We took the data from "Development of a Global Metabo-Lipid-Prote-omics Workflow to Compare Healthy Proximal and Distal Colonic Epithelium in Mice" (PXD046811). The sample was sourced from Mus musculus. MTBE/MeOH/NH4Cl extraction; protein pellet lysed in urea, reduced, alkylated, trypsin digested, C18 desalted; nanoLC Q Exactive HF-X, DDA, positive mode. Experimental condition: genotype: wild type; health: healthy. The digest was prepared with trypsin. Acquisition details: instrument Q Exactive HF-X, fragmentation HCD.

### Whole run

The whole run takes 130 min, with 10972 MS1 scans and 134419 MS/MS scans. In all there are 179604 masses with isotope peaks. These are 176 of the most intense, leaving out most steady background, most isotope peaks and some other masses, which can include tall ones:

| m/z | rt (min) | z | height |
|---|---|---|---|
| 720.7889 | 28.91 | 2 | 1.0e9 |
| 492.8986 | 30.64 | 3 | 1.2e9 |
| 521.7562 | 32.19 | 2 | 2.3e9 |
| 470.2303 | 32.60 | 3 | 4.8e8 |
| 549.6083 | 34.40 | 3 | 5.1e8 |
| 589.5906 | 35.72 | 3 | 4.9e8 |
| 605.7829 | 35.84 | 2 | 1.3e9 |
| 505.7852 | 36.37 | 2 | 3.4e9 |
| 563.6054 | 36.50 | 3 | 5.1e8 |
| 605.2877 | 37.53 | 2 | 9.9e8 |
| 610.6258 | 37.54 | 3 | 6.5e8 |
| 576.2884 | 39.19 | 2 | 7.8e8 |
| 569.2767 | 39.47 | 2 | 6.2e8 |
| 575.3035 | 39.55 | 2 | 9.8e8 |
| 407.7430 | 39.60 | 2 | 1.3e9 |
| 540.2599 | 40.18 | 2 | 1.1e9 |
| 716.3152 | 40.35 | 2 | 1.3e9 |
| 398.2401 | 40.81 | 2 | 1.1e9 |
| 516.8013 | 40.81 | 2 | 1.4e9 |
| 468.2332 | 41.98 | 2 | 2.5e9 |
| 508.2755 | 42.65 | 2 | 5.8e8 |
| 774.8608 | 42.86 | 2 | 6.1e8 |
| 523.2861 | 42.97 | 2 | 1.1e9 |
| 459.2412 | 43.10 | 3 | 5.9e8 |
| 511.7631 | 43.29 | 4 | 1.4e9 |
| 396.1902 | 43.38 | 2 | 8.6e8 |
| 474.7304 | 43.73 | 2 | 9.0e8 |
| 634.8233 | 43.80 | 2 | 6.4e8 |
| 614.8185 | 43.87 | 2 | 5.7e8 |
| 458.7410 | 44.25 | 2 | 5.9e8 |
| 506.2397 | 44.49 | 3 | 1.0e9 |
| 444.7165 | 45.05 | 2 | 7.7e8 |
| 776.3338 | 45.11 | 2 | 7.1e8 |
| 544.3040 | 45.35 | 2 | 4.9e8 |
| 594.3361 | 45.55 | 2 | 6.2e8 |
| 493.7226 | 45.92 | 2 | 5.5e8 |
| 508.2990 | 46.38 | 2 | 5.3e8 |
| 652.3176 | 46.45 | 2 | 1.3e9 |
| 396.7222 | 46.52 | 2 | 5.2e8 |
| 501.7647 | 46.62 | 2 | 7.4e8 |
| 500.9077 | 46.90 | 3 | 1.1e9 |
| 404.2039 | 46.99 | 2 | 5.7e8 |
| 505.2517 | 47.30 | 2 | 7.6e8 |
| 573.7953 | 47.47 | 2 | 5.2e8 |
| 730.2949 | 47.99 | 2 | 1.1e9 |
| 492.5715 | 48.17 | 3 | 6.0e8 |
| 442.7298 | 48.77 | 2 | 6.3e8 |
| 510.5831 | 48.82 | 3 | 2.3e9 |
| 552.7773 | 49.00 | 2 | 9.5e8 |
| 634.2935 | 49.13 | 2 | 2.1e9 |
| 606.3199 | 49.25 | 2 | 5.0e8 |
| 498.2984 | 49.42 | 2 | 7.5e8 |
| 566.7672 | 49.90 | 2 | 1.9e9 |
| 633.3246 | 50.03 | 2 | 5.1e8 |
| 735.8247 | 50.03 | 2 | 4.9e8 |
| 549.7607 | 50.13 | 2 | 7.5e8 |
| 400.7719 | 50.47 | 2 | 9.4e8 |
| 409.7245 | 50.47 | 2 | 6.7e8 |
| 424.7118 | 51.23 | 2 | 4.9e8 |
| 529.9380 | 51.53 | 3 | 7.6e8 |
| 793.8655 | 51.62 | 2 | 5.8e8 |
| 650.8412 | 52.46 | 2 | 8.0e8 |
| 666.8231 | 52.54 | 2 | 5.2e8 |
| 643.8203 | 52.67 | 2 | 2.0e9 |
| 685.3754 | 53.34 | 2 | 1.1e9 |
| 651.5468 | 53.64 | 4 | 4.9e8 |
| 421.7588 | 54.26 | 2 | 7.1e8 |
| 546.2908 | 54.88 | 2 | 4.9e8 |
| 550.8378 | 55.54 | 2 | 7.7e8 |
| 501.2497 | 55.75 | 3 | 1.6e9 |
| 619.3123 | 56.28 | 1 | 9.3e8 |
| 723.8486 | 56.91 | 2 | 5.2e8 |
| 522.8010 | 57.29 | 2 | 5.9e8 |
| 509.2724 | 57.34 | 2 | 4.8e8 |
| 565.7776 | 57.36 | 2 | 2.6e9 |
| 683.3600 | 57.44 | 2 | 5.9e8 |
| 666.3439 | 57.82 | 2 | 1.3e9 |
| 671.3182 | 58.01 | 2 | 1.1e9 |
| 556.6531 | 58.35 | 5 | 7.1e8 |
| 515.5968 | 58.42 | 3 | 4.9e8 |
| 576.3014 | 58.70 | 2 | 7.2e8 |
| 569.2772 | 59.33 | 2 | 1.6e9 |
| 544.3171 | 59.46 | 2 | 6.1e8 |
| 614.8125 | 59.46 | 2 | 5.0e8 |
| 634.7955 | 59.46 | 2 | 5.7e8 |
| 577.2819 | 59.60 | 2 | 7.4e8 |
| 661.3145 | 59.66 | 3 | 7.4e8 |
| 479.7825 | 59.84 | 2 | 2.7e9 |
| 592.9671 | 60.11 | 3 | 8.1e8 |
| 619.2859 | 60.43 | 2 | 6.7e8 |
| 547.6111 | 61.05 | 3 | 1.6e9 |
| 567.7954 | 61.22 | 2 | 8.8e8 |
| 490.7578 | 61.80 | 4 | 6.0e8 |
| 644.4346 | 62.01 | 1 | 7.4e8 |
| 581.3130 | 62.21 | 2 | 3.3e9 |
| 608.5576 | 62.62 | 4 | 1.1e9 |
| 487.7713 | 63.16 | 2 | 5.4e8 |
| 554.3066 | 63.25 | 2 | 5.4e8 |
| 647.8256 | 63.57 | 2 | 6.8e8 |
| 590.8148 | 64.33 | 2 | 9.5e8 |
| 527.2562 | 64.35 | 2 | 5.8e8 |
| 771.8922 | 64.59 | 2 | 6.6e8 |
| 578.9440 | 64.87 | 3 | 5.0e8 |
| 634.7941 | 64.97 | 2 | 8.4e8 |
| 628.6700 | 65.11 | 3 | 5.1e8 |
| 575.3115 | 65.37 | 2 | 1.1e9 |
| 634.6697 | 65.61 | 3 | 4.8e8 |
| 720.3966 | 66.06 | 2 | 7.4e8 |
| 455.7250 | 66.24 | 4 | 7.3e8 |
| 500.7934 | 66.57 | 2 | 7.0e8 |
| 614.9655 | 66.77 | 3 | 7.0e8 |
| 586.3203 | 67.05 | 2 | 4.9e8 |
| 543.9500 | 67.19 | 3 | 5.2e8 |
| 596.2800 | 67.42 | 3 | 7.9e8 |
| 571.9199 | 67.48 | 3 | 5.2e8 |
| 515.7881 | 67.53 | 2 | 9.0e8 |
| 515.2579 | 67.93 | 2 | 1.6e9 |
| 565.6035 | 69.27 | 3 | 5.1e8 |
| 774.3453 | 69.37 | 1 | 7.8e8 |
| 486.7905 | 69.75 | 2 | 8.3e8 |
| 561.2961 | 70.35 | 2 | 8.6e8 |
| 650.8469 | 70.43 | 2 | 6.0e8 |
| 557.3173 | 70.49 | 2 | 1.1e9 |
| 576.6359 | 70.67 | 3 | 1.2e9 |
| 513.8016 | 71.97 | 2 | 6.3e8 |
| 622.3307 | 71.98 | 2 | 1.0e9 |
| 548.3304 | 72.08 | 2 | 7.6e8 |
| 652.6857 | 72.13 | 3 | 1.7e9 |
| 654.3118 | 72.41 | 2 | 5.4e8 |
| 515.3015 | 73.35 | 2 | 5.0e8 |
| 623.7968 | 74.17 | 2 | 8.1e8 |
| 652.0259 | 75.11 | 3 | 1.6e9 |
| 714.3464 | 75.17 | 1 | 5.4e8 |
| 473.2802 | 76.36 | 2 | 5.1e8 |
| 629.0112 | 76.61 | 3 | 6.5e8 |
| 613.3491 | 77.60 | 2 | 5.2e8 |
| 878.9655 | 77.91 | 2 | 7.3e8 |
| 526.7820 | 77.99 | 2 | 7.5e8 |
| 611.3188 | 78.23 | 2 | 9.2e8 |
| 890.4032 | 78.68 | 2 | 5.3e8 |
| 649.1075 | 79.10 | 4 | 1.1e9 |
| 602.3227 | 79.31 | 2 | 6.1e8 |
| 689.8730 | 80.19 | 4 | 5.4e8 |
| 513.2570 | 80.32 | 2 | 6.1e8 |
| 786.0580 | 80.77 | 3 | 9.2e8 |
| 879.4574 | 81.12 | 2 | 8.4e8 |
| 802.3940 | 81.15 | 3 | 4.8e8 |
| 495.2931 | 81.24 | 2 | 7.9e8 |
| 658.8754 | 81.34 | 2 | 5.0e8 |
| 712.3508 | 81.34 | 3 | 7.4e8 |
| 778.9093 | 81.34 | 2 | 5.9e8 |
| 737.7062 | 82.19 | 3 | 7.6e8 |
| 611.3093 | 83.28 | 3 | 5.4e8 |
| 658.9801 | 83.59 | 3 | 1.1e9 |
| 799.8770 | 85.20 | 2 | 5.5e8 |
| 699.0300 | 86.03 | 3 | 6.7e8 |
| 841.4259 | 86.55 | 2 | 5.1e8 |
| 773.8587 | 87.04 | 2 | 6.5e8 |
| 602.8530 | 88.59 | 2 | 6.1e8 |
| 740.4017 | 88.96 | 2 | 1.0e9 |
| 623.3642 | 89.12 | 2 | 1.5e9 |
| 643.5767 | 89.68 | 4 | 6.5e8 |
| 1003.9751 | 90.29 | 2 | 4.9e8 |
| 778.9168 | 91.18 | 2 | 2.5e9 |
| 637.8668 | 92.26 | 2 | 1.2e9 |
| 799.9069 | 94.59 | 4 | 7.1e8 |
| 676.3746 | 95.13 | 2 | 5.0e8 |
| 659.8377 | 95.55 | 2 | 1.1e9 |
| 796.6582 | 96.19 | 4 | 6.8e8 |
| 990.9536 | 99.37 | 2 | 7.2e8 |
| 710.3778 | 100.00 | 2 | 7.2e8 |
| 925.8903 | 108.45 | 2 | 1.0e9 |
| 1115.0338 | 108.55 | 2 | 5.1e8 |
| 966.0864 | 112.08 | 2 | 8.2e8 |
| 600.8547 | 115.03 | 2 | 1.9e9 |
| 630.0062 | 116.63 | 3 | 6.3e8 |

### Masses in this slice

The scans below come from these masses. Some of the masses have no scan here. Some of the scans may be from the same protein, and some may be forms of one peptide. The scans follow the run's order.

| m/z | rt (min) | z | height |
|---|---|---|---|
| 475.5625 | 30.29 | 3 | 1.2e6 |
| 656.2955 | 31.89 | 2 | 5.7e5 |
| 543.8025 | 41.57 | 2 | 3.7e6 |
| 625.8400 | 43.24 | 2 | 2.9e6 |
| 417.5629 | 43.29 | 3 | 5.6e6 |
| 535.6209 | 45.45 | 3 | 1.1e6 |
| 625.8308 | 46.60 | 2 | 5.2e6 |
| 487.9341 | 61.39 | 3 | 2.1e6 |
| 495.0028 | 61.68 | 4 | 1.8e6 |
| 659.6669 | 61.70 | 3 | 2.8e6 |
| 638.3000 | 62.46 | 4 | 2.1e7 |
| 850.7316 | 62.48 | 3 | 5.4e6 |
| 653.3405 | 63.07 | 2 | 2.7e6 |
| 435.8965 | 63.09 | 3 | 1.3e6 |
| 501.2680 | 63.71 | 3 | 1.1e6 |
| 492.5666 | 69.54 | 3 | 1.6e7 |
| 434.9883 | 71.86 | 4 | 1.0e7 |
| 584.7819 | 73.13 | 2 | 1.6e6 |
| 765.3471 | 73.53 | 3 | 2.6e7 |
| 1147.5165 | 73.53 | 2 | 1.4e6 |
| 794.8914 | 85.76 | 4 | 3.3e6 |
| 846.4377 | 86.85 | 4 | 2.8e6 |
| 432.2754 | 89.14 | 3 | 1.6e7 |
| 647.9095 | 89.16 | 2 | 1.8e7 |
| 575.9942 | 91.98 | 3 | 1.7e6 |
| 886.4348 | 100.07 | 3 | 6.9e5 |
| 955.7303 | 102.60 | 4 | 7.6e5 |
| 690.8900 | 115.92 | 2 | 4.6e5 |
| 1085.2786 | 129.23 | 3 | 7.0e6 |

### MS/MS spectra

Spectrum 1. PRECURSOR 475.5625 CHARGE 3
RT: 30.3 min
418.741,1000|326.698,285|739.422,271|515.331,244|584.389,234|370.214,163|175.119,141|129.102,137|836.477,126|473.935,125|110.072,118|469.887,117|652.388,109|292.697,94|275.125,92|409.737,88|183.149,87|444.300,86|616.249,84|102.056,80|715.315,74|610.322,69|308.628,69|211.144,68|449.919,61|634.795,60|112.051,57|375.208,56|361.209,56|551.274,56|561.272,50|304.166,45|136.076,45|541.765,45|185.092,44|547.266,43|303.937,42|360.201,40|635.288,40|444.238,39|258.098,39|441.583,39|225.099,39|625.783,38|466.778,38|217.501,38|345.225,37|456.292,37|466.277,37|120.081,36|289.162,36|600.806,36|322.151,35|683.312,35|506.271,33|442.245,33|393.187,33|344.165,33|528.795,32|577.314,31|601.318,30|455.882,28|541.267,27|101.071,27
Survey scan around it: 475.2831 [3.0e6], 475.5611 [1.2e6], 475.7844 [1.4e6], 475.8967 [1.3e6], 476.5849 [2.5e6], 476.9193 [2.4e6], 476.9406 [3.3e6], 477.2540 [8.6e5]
Potential peptides:
1. RGEVSC[+57.0215]FREER (confidence 0.90)
Protein: Myotonin-protein kinase (Dmpk, P54265)
Marked peaks:
y1 175.119
y2 304.166
y8++ 541.765
y10++ 634.795
b4 442.245
b9++ 561.272
b10++ 625.783
prec-NH3+++ 469.887
immonium E 102.056
immonium F 120.081

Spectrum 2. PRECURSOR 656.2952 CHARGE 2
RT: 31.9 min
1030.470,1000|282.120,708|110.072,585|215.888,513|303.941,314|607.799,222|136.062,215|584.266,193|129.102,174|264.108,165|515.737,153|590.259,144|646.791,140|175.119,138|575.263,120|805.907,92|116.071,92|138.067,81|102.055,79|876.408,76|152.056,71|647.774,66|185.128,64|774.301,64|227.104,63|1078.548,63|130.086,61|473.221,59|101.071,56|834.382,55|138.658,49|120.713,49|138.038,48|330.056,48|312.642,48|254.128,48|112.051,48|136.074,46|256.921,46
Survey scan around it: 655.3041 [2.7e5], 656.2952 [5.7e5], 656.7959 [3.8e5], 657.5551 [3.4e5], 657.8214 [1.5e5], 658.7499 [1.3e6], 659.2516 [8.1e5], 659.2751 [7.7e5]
Potential peptides:
1. SGHPEEEELER (confidence 0.90)
Protein: Partitioning defective 3 homolog B (Pard3b, Q9CSB4)
Marked peaks:
y1 175.119
y8 1030.470
y8++ 515.737
y9++ 584.266
b3 282.120
y9-H2O++ 575.263
b3-H2O 264.108
a3 254.128
prec-NH3++ 647.774
int(PE) 227.104
immonium E 102.055
immonium H 110.072

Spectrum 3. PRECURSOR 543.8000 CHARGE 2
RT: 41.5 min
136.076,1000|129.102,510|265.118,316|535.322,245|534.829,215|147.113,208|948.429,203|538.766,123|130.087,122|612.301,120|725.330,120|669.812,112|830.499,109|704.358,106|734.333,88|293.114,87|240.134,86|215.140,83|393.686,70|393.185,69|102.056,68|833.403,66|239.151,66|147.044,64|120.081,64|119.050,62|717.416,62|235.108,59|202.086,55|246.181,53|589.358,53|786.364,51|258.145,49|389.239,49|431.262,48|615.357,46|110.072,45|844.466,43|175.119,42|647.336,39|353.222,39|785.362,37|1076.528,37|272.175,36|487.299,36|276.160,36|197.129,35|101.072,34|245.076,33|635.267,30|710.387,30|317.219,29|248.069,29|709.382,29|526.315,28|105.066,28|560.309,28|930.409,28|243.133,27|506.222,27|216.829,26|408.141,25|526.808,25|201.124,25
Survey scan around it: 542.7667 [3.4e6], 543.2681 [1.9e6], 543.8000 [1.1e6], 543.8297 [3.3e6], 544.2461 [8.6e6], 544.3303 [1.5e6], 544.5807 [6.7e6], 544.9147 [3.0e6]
Potential peptides:
1. ELTQQALQR (confidence 0.90)
Protein: Partitioning defective 3 homolog B (Pard3b, Q9CSB4)
Marked peaks:
y1 175.119
y4 487.299
y5 615.357
y7 844.466
b2 243.133
a1 102.056
a2 215.140
immonium Q 101.072

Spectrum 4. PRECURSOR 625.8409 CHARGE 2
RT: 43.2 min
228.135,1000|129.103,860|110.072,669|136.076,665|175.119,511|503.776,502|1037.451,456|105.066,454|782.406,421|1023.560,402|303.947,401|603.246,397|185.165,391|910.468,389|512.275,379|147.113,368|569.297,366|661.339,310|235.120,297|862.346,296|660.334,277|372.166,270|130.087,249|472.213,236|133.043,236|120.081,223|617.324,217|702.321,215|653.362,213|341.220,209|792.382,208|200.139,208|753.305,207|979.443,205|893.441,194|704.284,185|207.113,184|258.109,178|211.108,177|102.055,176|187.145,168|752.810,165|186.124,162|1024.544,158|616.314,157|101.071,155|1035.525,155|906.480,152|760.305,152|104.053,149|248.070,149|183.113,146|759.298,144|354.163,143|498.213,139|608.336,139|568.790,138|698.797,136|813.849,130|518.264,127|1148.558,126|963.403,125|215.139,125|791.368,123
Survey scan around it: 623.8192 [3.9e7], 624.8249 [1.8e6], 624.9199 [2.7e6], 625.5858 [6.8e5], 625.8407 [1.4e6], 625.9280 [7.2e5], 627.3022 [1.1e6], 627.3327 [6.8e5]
Potential peptides:
1. LNLQEYQSKK (confidence 0.99)
Protein: Succinate--CoA ligase [GDP-forming] subunit beta, mitochondrial (Suclg2, Q9Z2I8)
Marked peaks:
y1 147.113
y5 653.362
y6 782.406
y7 910.468
y8 1023.560
y8++ 512.275
y9++ 569.297
b2 228.135
b3 341.220
y1-H2O 129.103
y1-NH3 130.087
y7-NH3 893.441
b2-NH3 211.108
a2 200.139
prec-NH3++ 617.324
immonium Q 101.071
immonium E 102.055
immonium Y 136.076

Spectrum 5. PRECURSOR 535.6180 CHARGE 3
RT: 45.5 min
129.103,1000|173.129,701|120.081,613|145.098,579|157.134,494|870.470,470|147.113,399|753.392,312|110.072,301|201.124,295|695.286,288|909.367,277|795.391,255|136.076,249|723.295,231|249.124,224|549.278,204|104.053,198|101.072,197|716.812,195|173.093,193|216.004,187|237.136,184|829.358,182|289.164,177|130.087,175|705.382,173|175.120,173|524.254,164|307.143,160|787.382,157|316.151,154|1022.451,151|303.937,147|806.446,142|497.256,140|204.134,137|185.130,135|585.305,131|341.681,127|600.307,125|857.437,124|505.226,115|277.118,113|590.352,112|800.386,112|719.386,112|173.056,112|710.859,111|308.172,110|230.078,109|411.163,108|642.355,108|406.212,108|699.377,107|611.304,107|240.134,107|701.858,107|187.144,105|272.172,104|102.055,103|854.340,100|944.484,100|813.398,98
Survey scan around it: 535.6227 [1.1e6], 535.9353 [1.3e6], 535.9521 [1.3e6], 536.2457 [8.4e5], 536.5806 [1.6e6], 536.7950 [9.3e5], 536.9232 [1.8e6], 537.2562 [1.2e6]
Potential peptides:
1. AIEKETDLDSLKDK (confidence 0.90)
Protein: Tax1-binding protein 1 homolog (Tax1bp1, Q3UKC1)
Marked peaks:
y1 147.113
y5 590.352
y6 705.382
y12++ 710.859
b2 185.130
b7 787.382
y1-H2O 129.103
y1-NH3 130.087
y12-H2O++ 701.858
a2 157.134
immonium E 102.055

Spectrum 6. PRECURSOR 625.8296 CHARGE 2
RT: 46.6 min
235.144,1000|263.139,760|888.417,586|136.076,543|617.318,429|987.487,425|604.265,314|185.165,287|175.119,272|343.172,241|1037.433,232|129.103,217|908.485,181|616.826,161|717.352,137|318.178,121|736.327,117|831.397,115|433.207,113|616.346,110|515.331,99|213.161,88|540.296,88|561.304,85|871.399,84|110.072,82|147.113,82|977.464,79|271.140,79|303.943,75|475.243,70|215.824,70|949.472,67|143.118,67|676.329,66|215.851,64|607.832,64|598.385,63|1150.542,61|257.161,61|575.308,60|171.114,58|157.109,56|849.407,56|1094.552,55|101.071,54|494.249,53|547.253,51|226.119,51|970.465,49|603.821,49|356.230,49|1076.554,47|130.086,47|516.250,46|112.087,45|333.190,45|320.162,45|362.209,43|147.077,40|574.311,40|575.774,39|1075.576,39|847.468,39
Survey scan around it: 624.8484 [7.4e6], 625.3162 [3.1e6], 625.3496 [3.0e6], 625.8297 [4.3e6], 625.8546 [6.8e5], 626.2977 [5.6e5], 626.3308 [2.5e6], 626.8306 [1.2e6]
Potential peptides:
1. RADTYELQVR (confidence 0.99)
Protein: Dolichyl-diphosphooligosaccharide--protein glycosyltransferase subunit MAGT1 (Magt1, Q9CQY5)
Marked peaks:
y1 175.119
y4 515.331
y7 908.485
y9 1094.552
b3 343.172
b6 736.327
b7 849.407
b8 977.464
y1-H2O 157.109
y2-NH3 257.161
b7-H2O 831.397
a8 949.472
prec-H2O++ 616.826
prec-NH3++ 617.318
immonium Q 101.071
immonium R-NH3 112.087
immonium Y 136.076

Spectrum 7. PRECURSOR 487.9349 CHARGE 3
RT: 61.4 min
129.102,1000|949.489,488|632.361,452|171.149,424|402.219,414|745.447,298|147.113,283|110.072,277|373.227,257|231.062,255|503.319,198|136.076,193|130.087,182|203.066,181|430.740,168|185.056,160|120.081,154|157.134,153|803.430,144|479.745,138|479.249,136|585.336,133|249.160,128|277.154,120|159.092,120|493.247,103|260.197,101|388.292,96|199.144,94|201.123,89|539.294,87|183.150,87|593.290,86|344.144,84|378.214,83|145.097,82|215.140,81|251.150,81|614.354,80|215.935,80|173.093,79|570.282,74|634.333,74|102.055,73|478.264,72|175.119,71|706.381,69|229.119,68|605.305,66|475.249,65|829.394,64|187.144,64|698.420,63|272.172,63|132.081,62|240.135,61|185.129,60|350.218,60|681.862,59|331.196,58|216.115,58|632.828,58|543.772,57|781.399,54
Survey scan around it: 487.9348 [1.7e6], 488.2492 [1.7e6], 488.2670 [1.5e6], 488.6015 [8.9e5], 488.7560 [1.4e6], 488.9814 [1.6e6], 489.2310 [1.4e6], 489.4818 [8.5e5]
Potential peptides:
1. VVGEKPAFSFQPR (confidence 0.99)
Protein: Serine--tRNA ligase, mitochondrial (Sars2, Q9JJL8)
Marked peaks:
y1 175.119
y2 272.172
y5 634.333
y6 781.399
y8 949.489
y8++ 475.249
y9++ 539.294
y12++ 681.862
b2 199.144
a2 171.149
immonium E 102.055
immonium F 120.081

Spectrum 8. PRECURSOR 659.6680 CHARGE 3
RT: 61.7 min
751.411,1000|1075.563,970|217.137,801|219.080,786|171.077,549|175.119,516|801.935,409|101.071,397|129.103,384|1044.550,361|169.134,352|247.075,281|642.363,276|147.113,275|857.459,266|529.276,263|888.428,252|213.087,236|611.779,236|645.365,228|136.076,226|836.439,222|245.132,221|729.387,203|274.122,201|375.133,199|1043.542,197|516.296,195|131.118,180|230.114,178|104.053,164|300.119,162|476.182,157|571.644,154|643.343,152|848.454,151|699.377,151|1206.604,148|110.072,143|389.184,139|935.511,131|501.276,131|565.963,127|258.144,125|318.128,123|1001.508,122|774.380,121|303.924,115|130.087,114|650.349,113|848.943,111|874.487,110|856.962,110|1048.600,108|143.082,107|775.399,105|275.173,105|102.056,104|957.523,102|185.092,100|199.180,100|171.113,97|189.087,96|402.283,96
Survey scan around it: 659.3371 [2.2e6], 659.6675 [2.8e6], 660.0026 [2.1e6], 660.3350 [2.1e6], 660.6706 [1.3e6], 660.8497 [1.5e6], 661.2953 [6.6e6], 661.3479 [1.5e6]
Potential peptides:
1. DMQTPDIQLVHHSSIQK (confidence 0.99)
Protein: Epsilon-sarcoglycan (Sgce, O70258)
Marked peaks:
y1 147.113
y2 275.173
y6 699.377
y7 836.439
y8 935.511
y9 1048.600
y11++ 645.365
y13++ 751.411
y14++ 801.935
b2 247.075
b3 375.133
b4 476.182
y1-H2O 129.103
y1-NH3 130.087
y2-NH3 258.144
y15-H2O++ 856.962
y15-NH3++ 857.459
a2 219.080
immonium Q 101.071
immonium M 104.053
immonium H 110.072

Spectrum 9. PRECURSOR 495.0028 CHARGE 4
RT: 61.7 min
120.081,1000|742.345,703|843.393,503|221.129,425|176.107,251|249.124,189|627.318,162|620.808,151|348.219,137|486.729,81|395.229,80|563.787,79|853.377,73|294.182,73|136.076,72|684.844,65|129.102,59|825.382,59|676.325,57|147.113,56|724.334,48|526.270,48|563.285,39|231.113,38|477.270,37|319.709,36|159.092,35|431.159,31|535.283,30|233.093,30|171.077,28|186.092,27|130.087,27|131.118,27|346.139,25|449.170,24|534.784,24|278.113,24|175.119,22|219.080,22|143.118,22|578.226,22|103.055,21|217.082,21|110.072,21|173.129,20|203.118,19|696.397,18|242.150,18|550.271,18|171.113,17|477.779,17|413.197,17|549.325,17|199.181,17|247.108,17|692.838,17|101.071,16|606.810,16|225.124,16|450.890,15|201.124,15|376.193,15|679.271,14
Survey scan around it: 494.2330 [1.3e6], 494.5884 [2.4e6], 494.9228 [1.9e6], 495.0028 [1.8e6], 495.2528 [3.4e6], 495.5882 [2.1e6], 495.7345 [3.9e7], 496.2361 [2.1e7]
Potential peptides:
1. DMQTPDIQLVHHSSIQK (confidence 0.60)
2. another sequence or form (confidence 0.40)
Protein: Epsilon-sarcoglycan (Sgce, O70258), if the peptide is right
Marked peaks:
y1 147.113
y1-H2O 129.102
y1-NH3 130.087
b15-NH3++ 843.393
a2 219.080
immonium Q 101.071
immonium H 110.072
Probable second peptide in the scan: FTDTMTFK (2+, m/z 495.73): b2 249.124, y2 294.182, y3 395.229, y4 526.270, y5 627.318, y6 742.345

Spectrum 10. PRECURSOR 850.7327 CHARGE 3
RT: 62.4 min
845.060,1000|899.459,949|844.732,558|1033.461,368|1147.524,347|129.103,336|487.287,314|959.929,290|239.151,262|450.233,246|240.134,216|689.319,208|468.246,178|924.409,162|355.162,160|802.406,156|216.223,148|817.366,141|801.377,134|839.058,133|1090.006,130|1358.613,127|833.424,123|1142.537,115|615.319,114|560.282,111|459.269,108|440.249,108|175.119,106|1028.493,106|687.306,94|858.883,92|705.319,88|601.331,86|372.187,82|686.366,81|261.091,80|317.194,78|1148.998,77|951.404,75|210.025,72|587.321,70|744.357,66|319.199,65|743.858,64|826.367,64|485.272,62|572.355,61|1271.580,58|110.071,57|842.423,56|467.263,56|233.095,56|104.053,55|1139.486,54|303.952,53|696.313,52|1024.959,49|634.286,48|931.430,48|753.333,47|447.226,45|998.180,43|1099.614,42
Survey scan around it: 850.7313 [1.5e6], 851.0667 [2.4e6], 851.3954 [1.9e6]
Potential peptides:
1. QKDIFAMDDKSENEPIENEAAR (confidence 0.99)
Protein: Succinate--CoA ligase [GDP-forming] subunit beta, mitochondrial (Suclg2, Q9Z2I8)
Marked peaks:
y1 175.119
y3 317.194
y5 560.282
y6 689.319
y7 802.406
y8 899.459
y8++ 450.233
y9 1028.493
y10 1142.537
y11 1271.580
y12 1358.613
y13++ 743.858
y14++ 801.377
y15++ 858.883
y16++ 924.409
y17++ 959.929
y18++ 1033.461
y19++ 1090.006
y20++ 1147.524
b3 372.187
b4 485.272
b14++ 826.367
b16++ 931.430
y17-NH3++ 951.404
y18-NH3++ 1024.959
b2-H2O 239.151
b2-NH3 240.134
b3-NH3 355.162
b4-H2O 467.263
b4-NH3 468.246
b5-NH3 615.319
b12-NH3++ 696.313
b13-NH3++ 753.333
b14-H2O++ 817.366
prec-H2O+++ 844.732
prec-NH3+++ 845.060
int(DIFA) 447.226
immonium M 104.053
y13++ M+1 744.357

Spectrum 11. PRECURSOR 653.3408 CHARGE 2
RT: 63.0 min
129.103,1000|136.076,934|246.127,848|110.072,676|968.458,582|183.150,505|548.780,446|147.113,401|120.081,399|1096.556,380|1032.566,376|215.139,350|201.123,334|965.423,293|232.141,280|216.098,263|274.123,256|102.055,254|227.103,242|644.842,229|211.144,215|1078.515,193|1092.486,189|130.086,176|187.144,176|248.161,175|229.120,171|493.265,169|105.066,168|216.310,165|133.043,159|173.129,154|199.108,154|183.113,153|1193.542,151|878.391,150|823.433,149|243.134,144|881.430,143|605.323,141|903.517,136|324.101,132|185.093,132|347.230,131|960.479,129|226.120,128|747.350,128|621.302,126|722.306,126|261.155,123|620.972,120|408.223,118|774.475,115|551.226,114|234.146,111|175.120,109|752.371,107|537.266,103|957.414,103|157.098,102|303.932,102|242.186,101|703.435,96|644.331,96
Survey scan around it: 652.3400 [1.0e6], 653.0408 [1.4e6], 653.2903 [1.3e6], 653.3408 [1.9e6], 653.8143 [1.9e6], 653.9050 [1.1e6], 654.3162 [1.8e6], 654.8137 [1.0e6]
Potential peptides:
1. C[+57.0215]IEEAIDKLSK (confidence 0.99)
Protein: Glutamine synthetase (Glul, P15105)
Marked peaks:
y1 147.113
y2 234.146
y3 347.230
y6 703.435
y7 774.475
y8 903.517
y9 1032.566
b2 274.123
y1-H2O 129.103
y1-NH3 130.086
a1 133.043
a2 246.127
prec-H2O++ 644.331
immonium E 102.055
Probable second peptide in the scan: EVLSMDDEIQK (2+, m/z 653.81): b2 229.120, y6 747.350, y7 878.391, y8 965.423, y9 1078.515

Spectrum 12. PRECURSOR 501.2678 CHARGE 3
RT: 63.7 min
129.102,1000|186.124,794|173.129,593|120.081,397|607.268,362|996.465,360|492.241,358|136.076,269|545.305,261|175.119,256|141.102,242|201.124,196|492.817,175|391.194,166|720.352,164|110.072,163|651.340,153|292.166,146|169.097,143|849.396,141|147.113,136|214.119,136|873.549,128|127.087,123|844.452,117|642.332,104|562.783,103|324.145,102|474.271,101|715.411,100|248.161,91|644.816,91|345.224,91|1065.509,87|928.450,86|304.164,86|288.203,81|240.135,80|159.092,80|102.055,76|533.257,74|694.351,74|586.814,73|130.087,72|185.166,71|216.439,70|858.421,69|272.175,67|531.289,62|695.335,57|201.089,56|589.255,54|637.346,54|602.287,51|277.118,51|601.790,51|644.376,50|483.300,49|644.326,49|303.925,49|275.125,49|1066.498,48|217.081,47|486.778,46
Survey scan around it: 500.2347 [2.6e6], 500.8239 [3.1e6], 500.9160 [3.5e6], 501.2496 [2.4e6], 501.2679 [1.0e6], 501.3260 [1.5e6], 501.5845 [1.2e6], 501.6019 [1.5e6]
Potential peptides:
1. SLEAEKEAVAEAVR (confidence 0.99)
Protein: Serine--tRNA ligase, mitochondrial (Sars2, Q9JJL8)
Marked peaks:
y1 175.119
y3 345.224
y4 474.271
y5 545.305
y6 644.376
y7 715.411
y8 844.452
y9++ 486.778
y11++ 586.814
y12++ 651.340
b2 201.124
b8 858.421
y12-H2O++ 642.332
a2 173.129
immonium E 102.055
Probable second peptide in the scan: NVYKFELDTSER (3+, m/z 500.92): b2 214.119, y2 304.164, y3 391.194, y4 492.241, y5 607.268, y6 720.352, y7 849.396, y8 996.465

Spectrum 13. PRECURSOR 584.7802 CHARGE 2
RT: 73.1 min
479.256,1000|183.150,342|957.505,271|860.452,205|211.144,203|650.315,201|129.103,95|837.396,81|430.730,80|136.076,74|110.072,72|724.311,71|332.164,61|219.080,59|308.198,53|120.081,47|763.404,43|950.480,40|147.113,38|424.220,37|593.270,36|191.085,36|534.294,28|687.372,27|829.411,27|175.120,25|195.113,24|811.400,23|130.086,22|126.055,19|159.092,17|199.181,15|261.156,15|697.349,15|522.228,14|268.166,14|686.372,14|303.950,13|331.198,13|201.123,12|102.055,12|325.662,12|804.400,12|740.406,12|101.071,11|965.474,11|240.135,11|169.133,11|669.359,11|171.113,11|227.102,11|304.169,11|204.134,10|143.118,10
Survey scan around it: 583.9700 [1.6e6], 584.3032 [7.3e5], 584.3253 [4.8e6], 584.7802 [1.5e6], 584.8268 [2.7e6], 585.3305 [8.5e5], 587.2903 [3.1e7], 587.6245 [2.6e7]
Potential peptides:
1. M[+15.9949]ALLMAEMSR (confidence 0.90)
Protein: Vinculin (Vcl, Q64727)
Marked peaks:
y1 175.120
y4 522.228
y5 593.270
y6 724.311
y7 837.396
y8 950.480
b2 219.080
b3 332.164
b3-CH4SO 268.166
a2 191.085
a3 304.169
immonium E 102.055

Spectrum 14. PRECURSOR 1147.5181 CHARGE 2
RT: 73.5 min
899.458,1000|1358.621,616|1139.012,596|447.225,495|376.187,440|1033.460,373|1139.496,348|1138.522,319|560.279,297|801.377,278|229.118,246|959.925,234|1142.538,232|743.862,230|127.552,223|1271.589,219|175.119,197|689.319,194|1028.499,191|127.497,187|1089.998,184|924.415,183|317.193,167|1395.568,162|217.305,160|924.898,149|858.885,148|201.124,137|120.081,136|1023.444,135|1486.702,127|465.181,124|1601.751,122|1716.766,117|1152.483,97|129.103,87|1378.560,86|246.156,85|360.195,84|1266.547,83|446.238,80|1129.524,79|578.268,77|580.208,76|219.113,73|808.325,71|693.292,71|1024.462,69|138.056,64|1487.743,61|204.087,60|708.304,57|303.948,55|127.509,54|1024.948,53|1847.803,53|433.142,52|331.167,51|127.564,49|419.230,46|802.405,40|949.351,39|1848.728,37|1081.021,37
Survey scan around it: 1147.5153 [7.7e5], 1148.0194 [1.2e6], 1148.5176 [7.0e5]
Relative to scan 10, this peptide measures about 256.15 Da lighter. Shared peaks include that scan's y12, y13++, y14++, y15++, y16++, y17++, y18++ and y19++. Moved by the same mass: that scan's b4 to 229.118 (b2 here).
Potential peptides:
1. DIFAMDDKSENEPIENEAAR (confidence 0.99)
Protein: Succinate--CoA ligase [GDP-forming] subunit beta, mitochondrial (Suclg2, Q9Z2I8)
Marked peaks:
y1 175.119
y2 246.156
y3 317.193
y4 446.238
y5 560.279
y6 689.319
y7 802.405
y8 899.458
y9 1028.499
y10 1142.538
y11 1271.589
y12 1358.621
y13 1486.702
y13++ 743.862
y14 1601.751
y14++ 801.377
y15 1716.766
y15++ 858.885
y16 1847.803
y16++ 924.415
y17++ 959.925
y18++ 1033.460
y19++ 1089.998
b2 229.118
b3 376.187
b4 447.225
b5 578.268
b6 693.292
b7 808.325
b9 1023.444
b10 1152.483
b11 1266.547
b12 1395.568
b16++ 924.898
b18++ 1024.948
y18-H2O++ 1024.462
b12-NH3 1378.560
a2 201.124
a4 419.230
prec-H2O++ 1138.522
prec-NH3++ 1139.012
int(FA) 219.113
int(FAMD) 465.181
immonium F 120.081

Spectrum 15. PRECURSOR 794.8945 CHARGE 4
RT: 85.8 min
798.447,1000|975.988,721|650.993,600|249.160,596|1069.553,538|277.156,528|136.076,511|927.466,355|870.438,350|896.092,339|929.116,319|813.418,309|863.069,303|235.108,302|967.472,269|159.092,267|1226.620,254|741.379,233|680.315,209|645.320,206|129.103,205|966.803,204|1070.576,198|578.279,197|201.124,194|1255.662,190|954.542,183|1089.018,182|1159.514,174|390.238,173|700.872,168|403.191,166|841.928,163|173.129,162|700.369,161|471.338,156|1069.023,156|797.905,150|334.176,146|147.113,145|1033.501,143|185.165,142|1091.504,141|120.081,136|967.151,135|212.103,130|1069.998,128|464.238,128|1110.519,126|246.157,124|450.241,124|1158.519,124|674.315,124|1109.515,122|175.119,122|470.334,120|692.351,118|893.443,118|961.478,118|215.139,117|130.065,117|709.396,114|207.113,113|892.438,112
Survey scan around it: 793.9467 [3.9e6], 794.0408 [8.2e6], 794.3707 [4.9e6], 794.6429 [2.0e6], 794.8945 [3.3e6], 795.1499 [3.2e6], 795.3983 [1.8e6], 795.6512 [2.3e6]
Potential peptides:
1. KIDAAQNWLADPNGGPEGEEQIRGALAEAR (confidence 0.90)
Protein: Vinculin (Vcl, Q64727)
Marked peaks:
y1 175.119
y2 246.157
y13++ 700.369
y15++ 813.418
y16++ 841.928
y17++ 870.438
y19++ 975.988
y19+++ 650.993
y20++ 1033.501
y21++ 1069.023
y25+++ 893.443
b8 927.466
b8++ 464.238
b11 1226.620
y19-NH3++ 967.472
int(GGP) 212.103
immonium W 159.092
y13++ M+1 700.872
Probable second peptide in the scan: AYVSVDGVPQGILDR (2+, m/z 794.92): b2 235.108, b3 334.176, y7 798.447, y9 954.542, y12 1255.662

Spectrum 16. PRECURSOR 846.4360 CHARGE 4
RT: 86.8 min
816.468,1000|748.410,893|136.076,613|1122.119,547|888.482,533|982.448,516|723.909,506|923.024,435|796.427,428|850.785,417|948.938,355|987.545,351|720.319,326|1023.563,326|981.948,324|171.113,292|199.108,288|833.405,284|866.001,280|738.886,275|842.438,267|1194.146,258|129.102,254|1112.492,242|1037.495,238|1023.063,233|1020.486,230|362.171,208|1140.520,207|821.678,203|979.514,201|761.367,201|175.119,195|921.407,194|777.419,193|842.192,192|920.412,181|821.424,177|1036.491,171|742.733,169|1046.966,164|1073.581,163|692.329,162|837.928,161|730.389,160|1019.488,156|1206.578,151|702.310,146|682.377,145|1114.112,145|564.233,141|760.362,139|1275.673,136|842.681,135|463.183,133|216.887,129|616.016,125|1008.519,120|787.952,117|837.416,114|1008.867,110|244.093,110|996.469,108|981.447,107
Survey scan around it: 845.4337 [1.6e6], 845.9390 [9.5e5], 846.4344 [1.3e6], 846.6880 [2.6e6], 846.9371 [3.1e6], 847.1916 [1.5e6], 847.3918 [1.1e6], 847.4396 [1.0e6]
Potential peptides:
1. TPYSDGVLYGSPTAENVGKPTIIEITAYNRR (confidence 0.99)
Protein: Epsilon-sarcoglycan (Sgce, O70258)
Marked peaks:
y1 175.119
y12++ 723.909
y13++ 787.952
y14++ 816.468
y15++ 866.001
y16++ 923.024
y17++ 987.545
y18++ 1023.063
y18+++ 682.377
y19++ 1073.581
y20++ 1122.119
y20+++ 748.410
y21+++ 777.419
y22++ 1194.146
y22+++ 796.427
y23++ 1275.673
y23+++ 850.785
y24+++ 888.482
b2 199.108
b3 362.171
b5 564.233
b7 720.319
b8 833.405
b9 996.469
b11 1140.520
b7-H2O 702.310
a2 171.113
a7 692.329
prec-NH3++++ 842.192
int(EN) 244.093
int(PYSD) 463.183
immonium Y 136.076
prec-NH3++++ M+1 842.438
y18++ M+1 1023.563

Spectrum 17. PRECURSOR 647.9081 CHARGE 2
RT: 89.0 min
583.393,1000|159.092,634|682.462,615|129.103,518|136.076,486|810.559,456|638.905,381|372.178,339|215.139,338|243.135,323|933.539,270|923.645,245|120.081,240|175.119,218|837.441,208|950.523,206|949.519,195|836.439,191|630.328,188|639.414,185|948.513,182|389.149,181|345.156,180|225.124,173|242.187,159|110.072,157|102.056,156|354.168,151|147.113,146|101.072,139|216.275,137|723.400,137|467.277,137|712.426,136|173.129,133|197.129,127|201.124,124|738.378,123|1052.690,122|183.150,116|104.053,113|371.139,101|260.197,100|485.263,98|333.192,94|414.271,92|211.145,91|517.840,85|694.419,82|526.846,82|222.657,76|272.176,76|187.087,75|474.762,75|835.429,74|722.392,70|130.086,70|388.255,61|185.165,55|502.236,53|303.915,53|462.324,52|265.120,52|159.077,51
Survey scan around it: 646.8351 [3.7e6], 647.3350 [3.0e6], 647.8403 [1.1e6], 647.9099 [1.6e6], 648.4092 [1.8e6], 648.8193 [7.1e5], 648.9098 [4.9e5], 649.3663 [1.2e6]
Potential peptides:
1. ELELKVPLVVR (confidence 0.99)
Protein: Succinate--CoA ligase [GDP-forming] subunit beta, mitochondrial (Suclg2, Q9Z2I8)
Marked peaks:
y1 175.119
y5 583.393
y6 682.462
y7 810.559
y8 923.645
y8++ 462.324
y9 1052.690
y9++ 526.846
b2 243.135
b3 372.178
b4 485.263
b6 712.426
y9-H2O++ 517.840
b2-H2O 225.124
b3-H2O 354.168
b6-H2O 694.419
a1 102.056
a2 215.139
prec-H2O++ 638.905
int(PL-CO) 183.150
int(VP) 197.129
int(PL) 211.145
int(LK) 242.187

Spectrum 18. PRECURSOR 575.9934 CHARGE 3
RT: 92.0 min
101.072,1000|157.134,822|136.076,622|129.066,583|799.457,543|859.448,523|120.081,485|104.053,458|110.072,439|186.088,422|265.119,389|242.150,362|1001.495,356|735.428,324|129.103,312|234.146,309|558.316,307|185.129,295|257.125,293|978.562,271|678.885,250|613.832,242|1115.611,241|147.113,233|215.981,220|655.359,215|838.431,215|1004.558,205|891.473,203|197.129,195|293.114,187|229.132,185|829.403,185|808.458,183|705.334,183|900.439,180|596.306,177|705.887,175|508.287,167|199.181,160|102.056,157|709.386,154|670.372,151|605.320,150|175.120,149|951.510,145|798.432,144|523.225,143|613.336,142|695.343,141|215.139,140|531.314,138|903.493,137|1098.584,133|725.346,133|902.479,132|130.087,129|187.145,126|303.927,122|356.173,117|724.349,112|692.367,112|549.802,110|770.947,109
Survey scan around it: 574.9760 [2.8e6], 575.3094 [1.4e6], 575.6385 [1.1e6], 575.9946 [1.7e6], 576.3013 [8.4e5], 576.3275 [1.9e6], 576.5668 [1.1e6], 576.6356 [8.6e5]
Potential peptides:
1. GAGALLQHGLVNFTLSK (confidence 0.99)
Protein: Serine--tRNA ligase, mitochondrial (Sars2, Q9JJL8)
Marked peaks:
y1 147.113
y2 234.146
y6 709.386
y7 808.458
y9 978.562
y10 1115.611
y10++ 558.316
y12++ 678.885
y13++ 735.428
y14++ 770.947
y15++ 799.457
b2 129.066
b3 186.088
b4 257.125
y1-H2O 129.103
y1-NH3 130.087
y6-NH3 692.367
y10-NH3++ 549.802
y11-H2O++ 613.336
y11-NH3++ 613.832
y12-NH3++ 670.372
a2 101.072
a4 229.132
int(AL-CO) 157.134
int(AL) 185.129
int(TL-CO) 187.145
int(TL-H2O) 197.129
int(TL) 215.139
int(LQ) 242.150
immonium H 110.072
immonium F 120.081

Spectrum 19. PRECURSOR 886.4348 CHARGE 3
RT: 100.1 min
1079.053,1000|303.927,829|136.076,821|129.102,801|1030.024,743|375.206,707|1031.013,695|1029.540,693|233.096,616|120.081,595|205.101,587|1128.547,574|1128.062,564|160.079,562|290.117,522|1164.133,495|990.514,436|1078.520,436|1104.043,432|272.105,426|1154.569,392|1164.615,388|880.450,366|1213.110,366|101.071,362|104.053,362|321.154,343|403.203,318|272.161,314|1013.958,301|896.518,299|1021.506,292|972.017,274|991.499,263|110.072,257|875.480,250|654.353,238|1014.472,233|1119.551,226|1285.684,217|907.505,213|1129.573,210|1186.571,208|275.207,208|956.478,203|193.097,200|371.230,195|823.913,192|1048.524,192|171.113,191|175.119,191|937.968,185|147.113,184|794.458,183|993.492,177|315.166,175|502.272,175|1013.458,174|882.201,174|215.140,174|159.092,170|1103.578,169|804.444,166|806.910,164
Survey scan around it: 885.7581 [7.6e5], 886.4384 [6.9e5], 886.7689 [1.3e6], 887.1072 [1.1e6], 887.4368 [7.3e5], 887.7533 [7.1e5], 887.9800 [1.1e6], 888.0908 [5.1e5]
Potential peptides:
1. MTGLVDEAIDTKS[+79.9663]LLDASEEAIKK (confidence 0.90)
2. MTGLVDEAIDT[+79.9663]KSLLDASEEAIKK (confidence 0.05)
Protein: Vinculin (Vcl, Q64727)
Marked peaks under the best match:
y1 147.113
y2 275.207
y7 804.444
y8 875.480
y9 990.514
y10 1103.578
y14++ 806.910
y17++ 956.478
y19++ 1078.520
y20++ 1128.062
y22++ 1213.110
b2 233.096
b3 290.117
b4 403.203
b5 502.272
y1-H2O 129.102
y12-H3PO4 1285.684
y17-H3PO4++ 907.505
y18-H3PO4++ 972.017
y19-H3PO4++ 1029.540
y20-H3PO4++ 1079.053
y20-NH3++ 1119.551
y22-H3PO4++ 1164.133
b3-H2O 272.105
a2 205.101
a4 375.206
prec-H2O+++ 880.450
int(GL) 171.113
int(TGL) 272.161
int(TGLV) 371.230
immonium M 104.053

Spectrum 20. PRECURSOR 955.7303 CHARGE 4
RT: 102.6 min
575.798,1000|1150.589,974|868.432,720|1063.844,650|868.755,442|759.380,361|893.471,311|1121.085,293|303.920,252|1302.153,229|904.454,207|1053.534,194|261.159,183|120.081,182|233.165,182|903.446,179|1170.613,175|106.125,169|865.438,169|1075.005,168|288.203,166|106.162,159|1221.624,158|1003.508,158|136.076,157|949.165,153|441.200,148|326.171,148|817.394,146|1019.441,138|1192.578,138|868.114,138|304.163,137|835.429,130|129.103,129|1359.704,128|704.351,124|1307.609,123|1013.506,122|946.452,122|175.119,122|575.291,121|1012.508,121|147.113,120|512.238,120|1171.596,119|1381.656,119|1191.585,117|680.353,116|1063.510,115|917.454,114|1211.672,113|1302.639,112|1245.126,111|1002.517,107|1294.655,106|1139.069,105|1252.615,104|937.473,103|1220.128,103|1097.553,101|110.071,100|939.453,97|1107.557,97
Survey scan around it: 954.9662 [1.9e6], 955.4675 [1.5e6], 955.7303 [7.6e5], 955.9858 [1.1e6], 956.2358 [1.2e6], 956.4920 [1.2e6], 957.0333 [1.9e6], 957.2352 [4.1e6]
Potential peptides:
1. KKC[+57.0215]LGELIC[+57.0215]TLNAANVPAGTEVVC[+57.0215]APPTAYIDFAR (confidence 0.90)
Protein: Triosephosphate isomerase (Tpi1, P17751)
Marked peaks:
y1 175.119
y9 1053.534
y10 1150.589
y10++ 575.798
y11 1221.624
y12 1381.656
y24++ 1252.615
b2++ 129.103
b16++ 893.471
b21++ 1121.085
b22++ 1170.613
b23++ 1220.128
y8-NH3 939.453
b15-NH3++ 835.429
immonium F 120.081
immonium Y 136.076

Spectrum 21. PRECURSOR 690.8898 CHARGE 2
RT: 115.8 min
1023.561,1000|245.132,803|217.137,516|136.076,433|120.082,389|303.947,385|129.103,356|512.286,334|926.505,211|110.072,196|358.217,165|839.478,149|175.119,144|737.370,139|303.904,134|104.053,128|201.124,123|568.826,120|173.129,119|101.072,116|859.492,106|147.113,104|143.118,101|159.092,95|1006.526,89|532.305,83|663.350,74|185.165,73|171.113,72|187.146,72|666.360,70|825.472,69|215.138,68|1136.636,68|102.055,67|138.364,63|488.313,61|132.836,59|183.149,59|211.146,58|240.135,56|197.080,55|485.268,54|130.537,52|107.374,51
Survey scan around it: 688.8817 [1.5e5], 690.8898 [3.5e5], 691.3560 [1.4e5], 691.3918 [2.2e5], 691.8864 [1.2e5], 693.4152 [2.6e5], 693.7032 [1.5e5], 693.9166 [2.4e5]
Potential peptides:
1. MLLPSGSLFFLR (confidence 0.90)
Protein: Roundabout homolog 1 (Robo1, O89026) (or a close relative)
Marked peaks:
y1 175.119
y7 839.478
y8 926.505
y9 1023.561
y9++ 512.286
y10 1136.636
y10++ 568.826
b2 245.132
b3 358.217
y9-NH3 1006.526
a2 217.137
int(SL-CO) 173.129
int(LP-CO) 183.149
int(SL) 201.124
int(LP) 211.146
immonium M 104.053
immonium F 120.082

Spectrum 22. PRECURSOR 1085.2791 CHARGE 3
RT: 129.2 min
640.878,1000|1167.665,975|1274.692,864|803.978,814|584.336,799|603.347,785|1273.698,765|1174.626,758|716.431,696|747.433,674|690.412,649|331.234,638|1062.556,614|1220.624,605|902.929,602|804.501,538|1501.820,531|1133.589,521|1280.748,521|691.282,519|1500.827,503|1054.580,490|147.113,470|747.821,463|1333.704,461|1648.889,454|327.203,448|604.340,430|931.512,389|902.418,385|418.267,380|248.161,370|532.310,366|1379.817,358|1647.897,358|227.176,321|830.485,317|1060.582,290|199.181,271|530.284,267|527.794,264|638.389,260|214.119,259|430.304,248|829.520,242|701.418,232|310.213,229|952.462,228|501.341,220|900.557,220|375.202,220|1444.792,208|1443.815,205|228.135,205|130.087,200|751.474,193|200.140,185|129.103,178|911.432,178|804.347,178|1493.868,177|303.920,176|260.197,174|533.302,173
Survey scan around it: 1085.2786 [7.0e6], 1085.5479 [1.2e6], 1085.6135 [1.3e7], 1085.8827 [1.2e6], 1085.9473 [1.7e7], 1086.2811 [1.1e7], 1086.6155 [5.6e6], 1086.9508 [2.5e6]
Potential peptides:
1. LLTSDPKVEAILVNIFGGIVNC[+57.0215]AIIANGITK (confidence 0.99)
Protein: Succinate--CoA ligase [GDP-forming] subunit beta, mitochondrial (Suclg2, Q9Z2I8)
Marked peaks:
y1 147.113
y2 248.161
y4 418.267
y5 532.310
y6 603.347
y7 716.431
y8 829.520
y9 900.557
y10 1060.582
y11 1174.626
y12 1273.698
y15 1500.827
y16 1647.897
b2 227.176
b5 530.284
b10 1054.580
b10++ 527.794
b11 1167.665
b11++ 584.336
b12 1280.748
b12++ 640.878
b13 1379.817
b13++ 690.412
b14 1493.868
b14++ 747.433
b15++ 803.978
y1-H2O 129.103
y1-NH3 130.087
b3-H2O 310.213
a2 199.181
int(NI-CO) 200.140
int(VN) 214.119
int(NI) 228.135
int(LVN) 327.203
int(NIF) 375.202
int(PKVEAI) 638.389
y12 M+1 1274.692
y15 M+1 1501.820
y16 M+1 1648.889

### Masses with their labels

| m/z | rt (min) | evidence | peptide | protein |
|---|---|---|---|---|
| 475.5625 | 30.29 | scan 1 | RGEVSC[+57.0215]FREER | Dmpk |
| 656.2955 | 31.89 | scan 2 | SGHPEEEELER | Pard3b |
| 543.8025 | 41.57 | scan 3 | ELTQQALQR | Pard3b |
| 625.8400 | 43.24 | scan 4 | LNLQEYQSKK | Suclg2 |
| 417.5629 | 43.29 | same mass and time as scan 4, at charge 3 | LNLQEYQSKK | Suclg2 |
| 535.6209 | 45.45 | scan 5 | AIEKETDLDSLKDK | Tax1bp1 |
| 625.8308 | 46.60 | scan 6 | RADTYELQVR | Magt1 |
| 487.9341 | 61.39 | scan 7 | VVGEKPAFSFQPR | Sars2 |
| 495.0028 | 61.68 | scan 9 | DMQTPDIQLVHHSSIQK (uncertain) | Sgce, if the peptide is right |
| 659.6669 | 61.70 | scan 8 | DMQTPDIQLVHHSSIQK | Sgce |
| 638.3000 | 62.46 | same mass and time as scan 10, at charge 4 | QKDIFAMDDKSENEPIENEAAR | Suclg2 |
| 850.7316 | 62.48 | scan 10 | QKDIFAMDDKSENEPIENEAAR | Suclg2 |
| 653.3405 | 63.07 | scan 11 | C[+57.0215]IEEAIDKLSK | Glul |
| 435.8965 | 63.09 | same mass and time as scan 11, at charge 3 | C[+57.0215]IEEAIDKLSK | Glul |
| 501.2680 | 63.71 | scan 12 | SLEAEKEAVAEAVR | Sars2 |
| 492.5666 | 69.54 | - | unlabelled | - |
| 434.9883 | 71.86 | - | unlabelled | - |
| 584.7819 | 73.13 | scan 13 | M[+15.9949]ALLMAEMSR | Vcl |
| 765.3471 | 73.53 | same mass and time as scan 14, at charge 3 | DIFAMDDKSENEPIENEAAR | Suclg2 |
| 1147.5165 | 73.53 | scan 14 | DIFAMDDKSENEPIENEAAR | Suclg2 |
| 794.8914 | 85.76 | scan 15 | KIDAAQNWLADPNGGPEGEEQIRGALAEAR | Vcl |
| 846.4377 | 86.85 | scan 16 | TPYSDGVLYGSPTAENVGKPTIIEITAYNRR | Sgce |
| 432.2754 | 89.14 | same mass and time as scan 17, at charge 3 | ELELKVPLVVR | Suclg2 |
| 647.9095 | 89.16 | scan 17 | ELELKVPLVVR | Suclg2 |
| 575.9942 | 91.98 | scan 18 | GAGALLQHGLVNFTLSK | Sars2 |
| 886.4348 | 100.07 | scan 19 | MTGLVDEAIDTKS[+79.9663]LLDASEEAIKK (site uncertain) | Vcl |
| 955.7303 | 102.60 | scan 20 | KKC[+57.0215]LGELIC[+57.0215]TLNAANVPAGTEVVC[+57.0215]APPTAYIDFAR | Tpi1 |
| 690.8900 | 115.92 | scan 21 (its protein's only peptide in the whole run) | MLLPSGSLFFLR | Robo1 (or a close relative) (rests on one peptide) |
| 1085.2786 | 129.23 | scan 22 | LLTSDPKVEAILVNIFGGIVNC[+57.0215]AIIANGITK | Suclg2 |

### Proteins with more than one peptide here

- Scans 2 and 3: 2 peptides of Partitioning defective 3 homolog B (Pard3b, Q9CSB4). These scans cover residues 25-33 and 897-907 of its 1203 residues.
- Scans 4, 10, 14, 17 and 22: 5 peptides of Succinate--CoA ligase [GDP-forming] subunit beta, mitochondrial (Suclg2, Q9Z2I8). These scans cover residues 39-48, 271-292, 349-379 and 383-393 of its 433 residues.
- Scans 7, 12 and 18: 3 peptides of Serine--tRNA ligase, mitochondrial (Sars2, Q9JJL8). These scans cover residues 105-118, 191-203 and 233-249 of its 518 residues.
- Scans 8 and 16: 2 peptides of Epsilon-sarcoglycan (Sgce, O70258). These scans cover residues 107-137 and 350-366 of its 437 residues. Scan 9 may belong here too.
- Scans 13, 15 and 19: 3 peptides of Vinculin (Vcl, Q64727). These scans cover residues 387-416, 709-732 and 926-935 of its 1066 residues.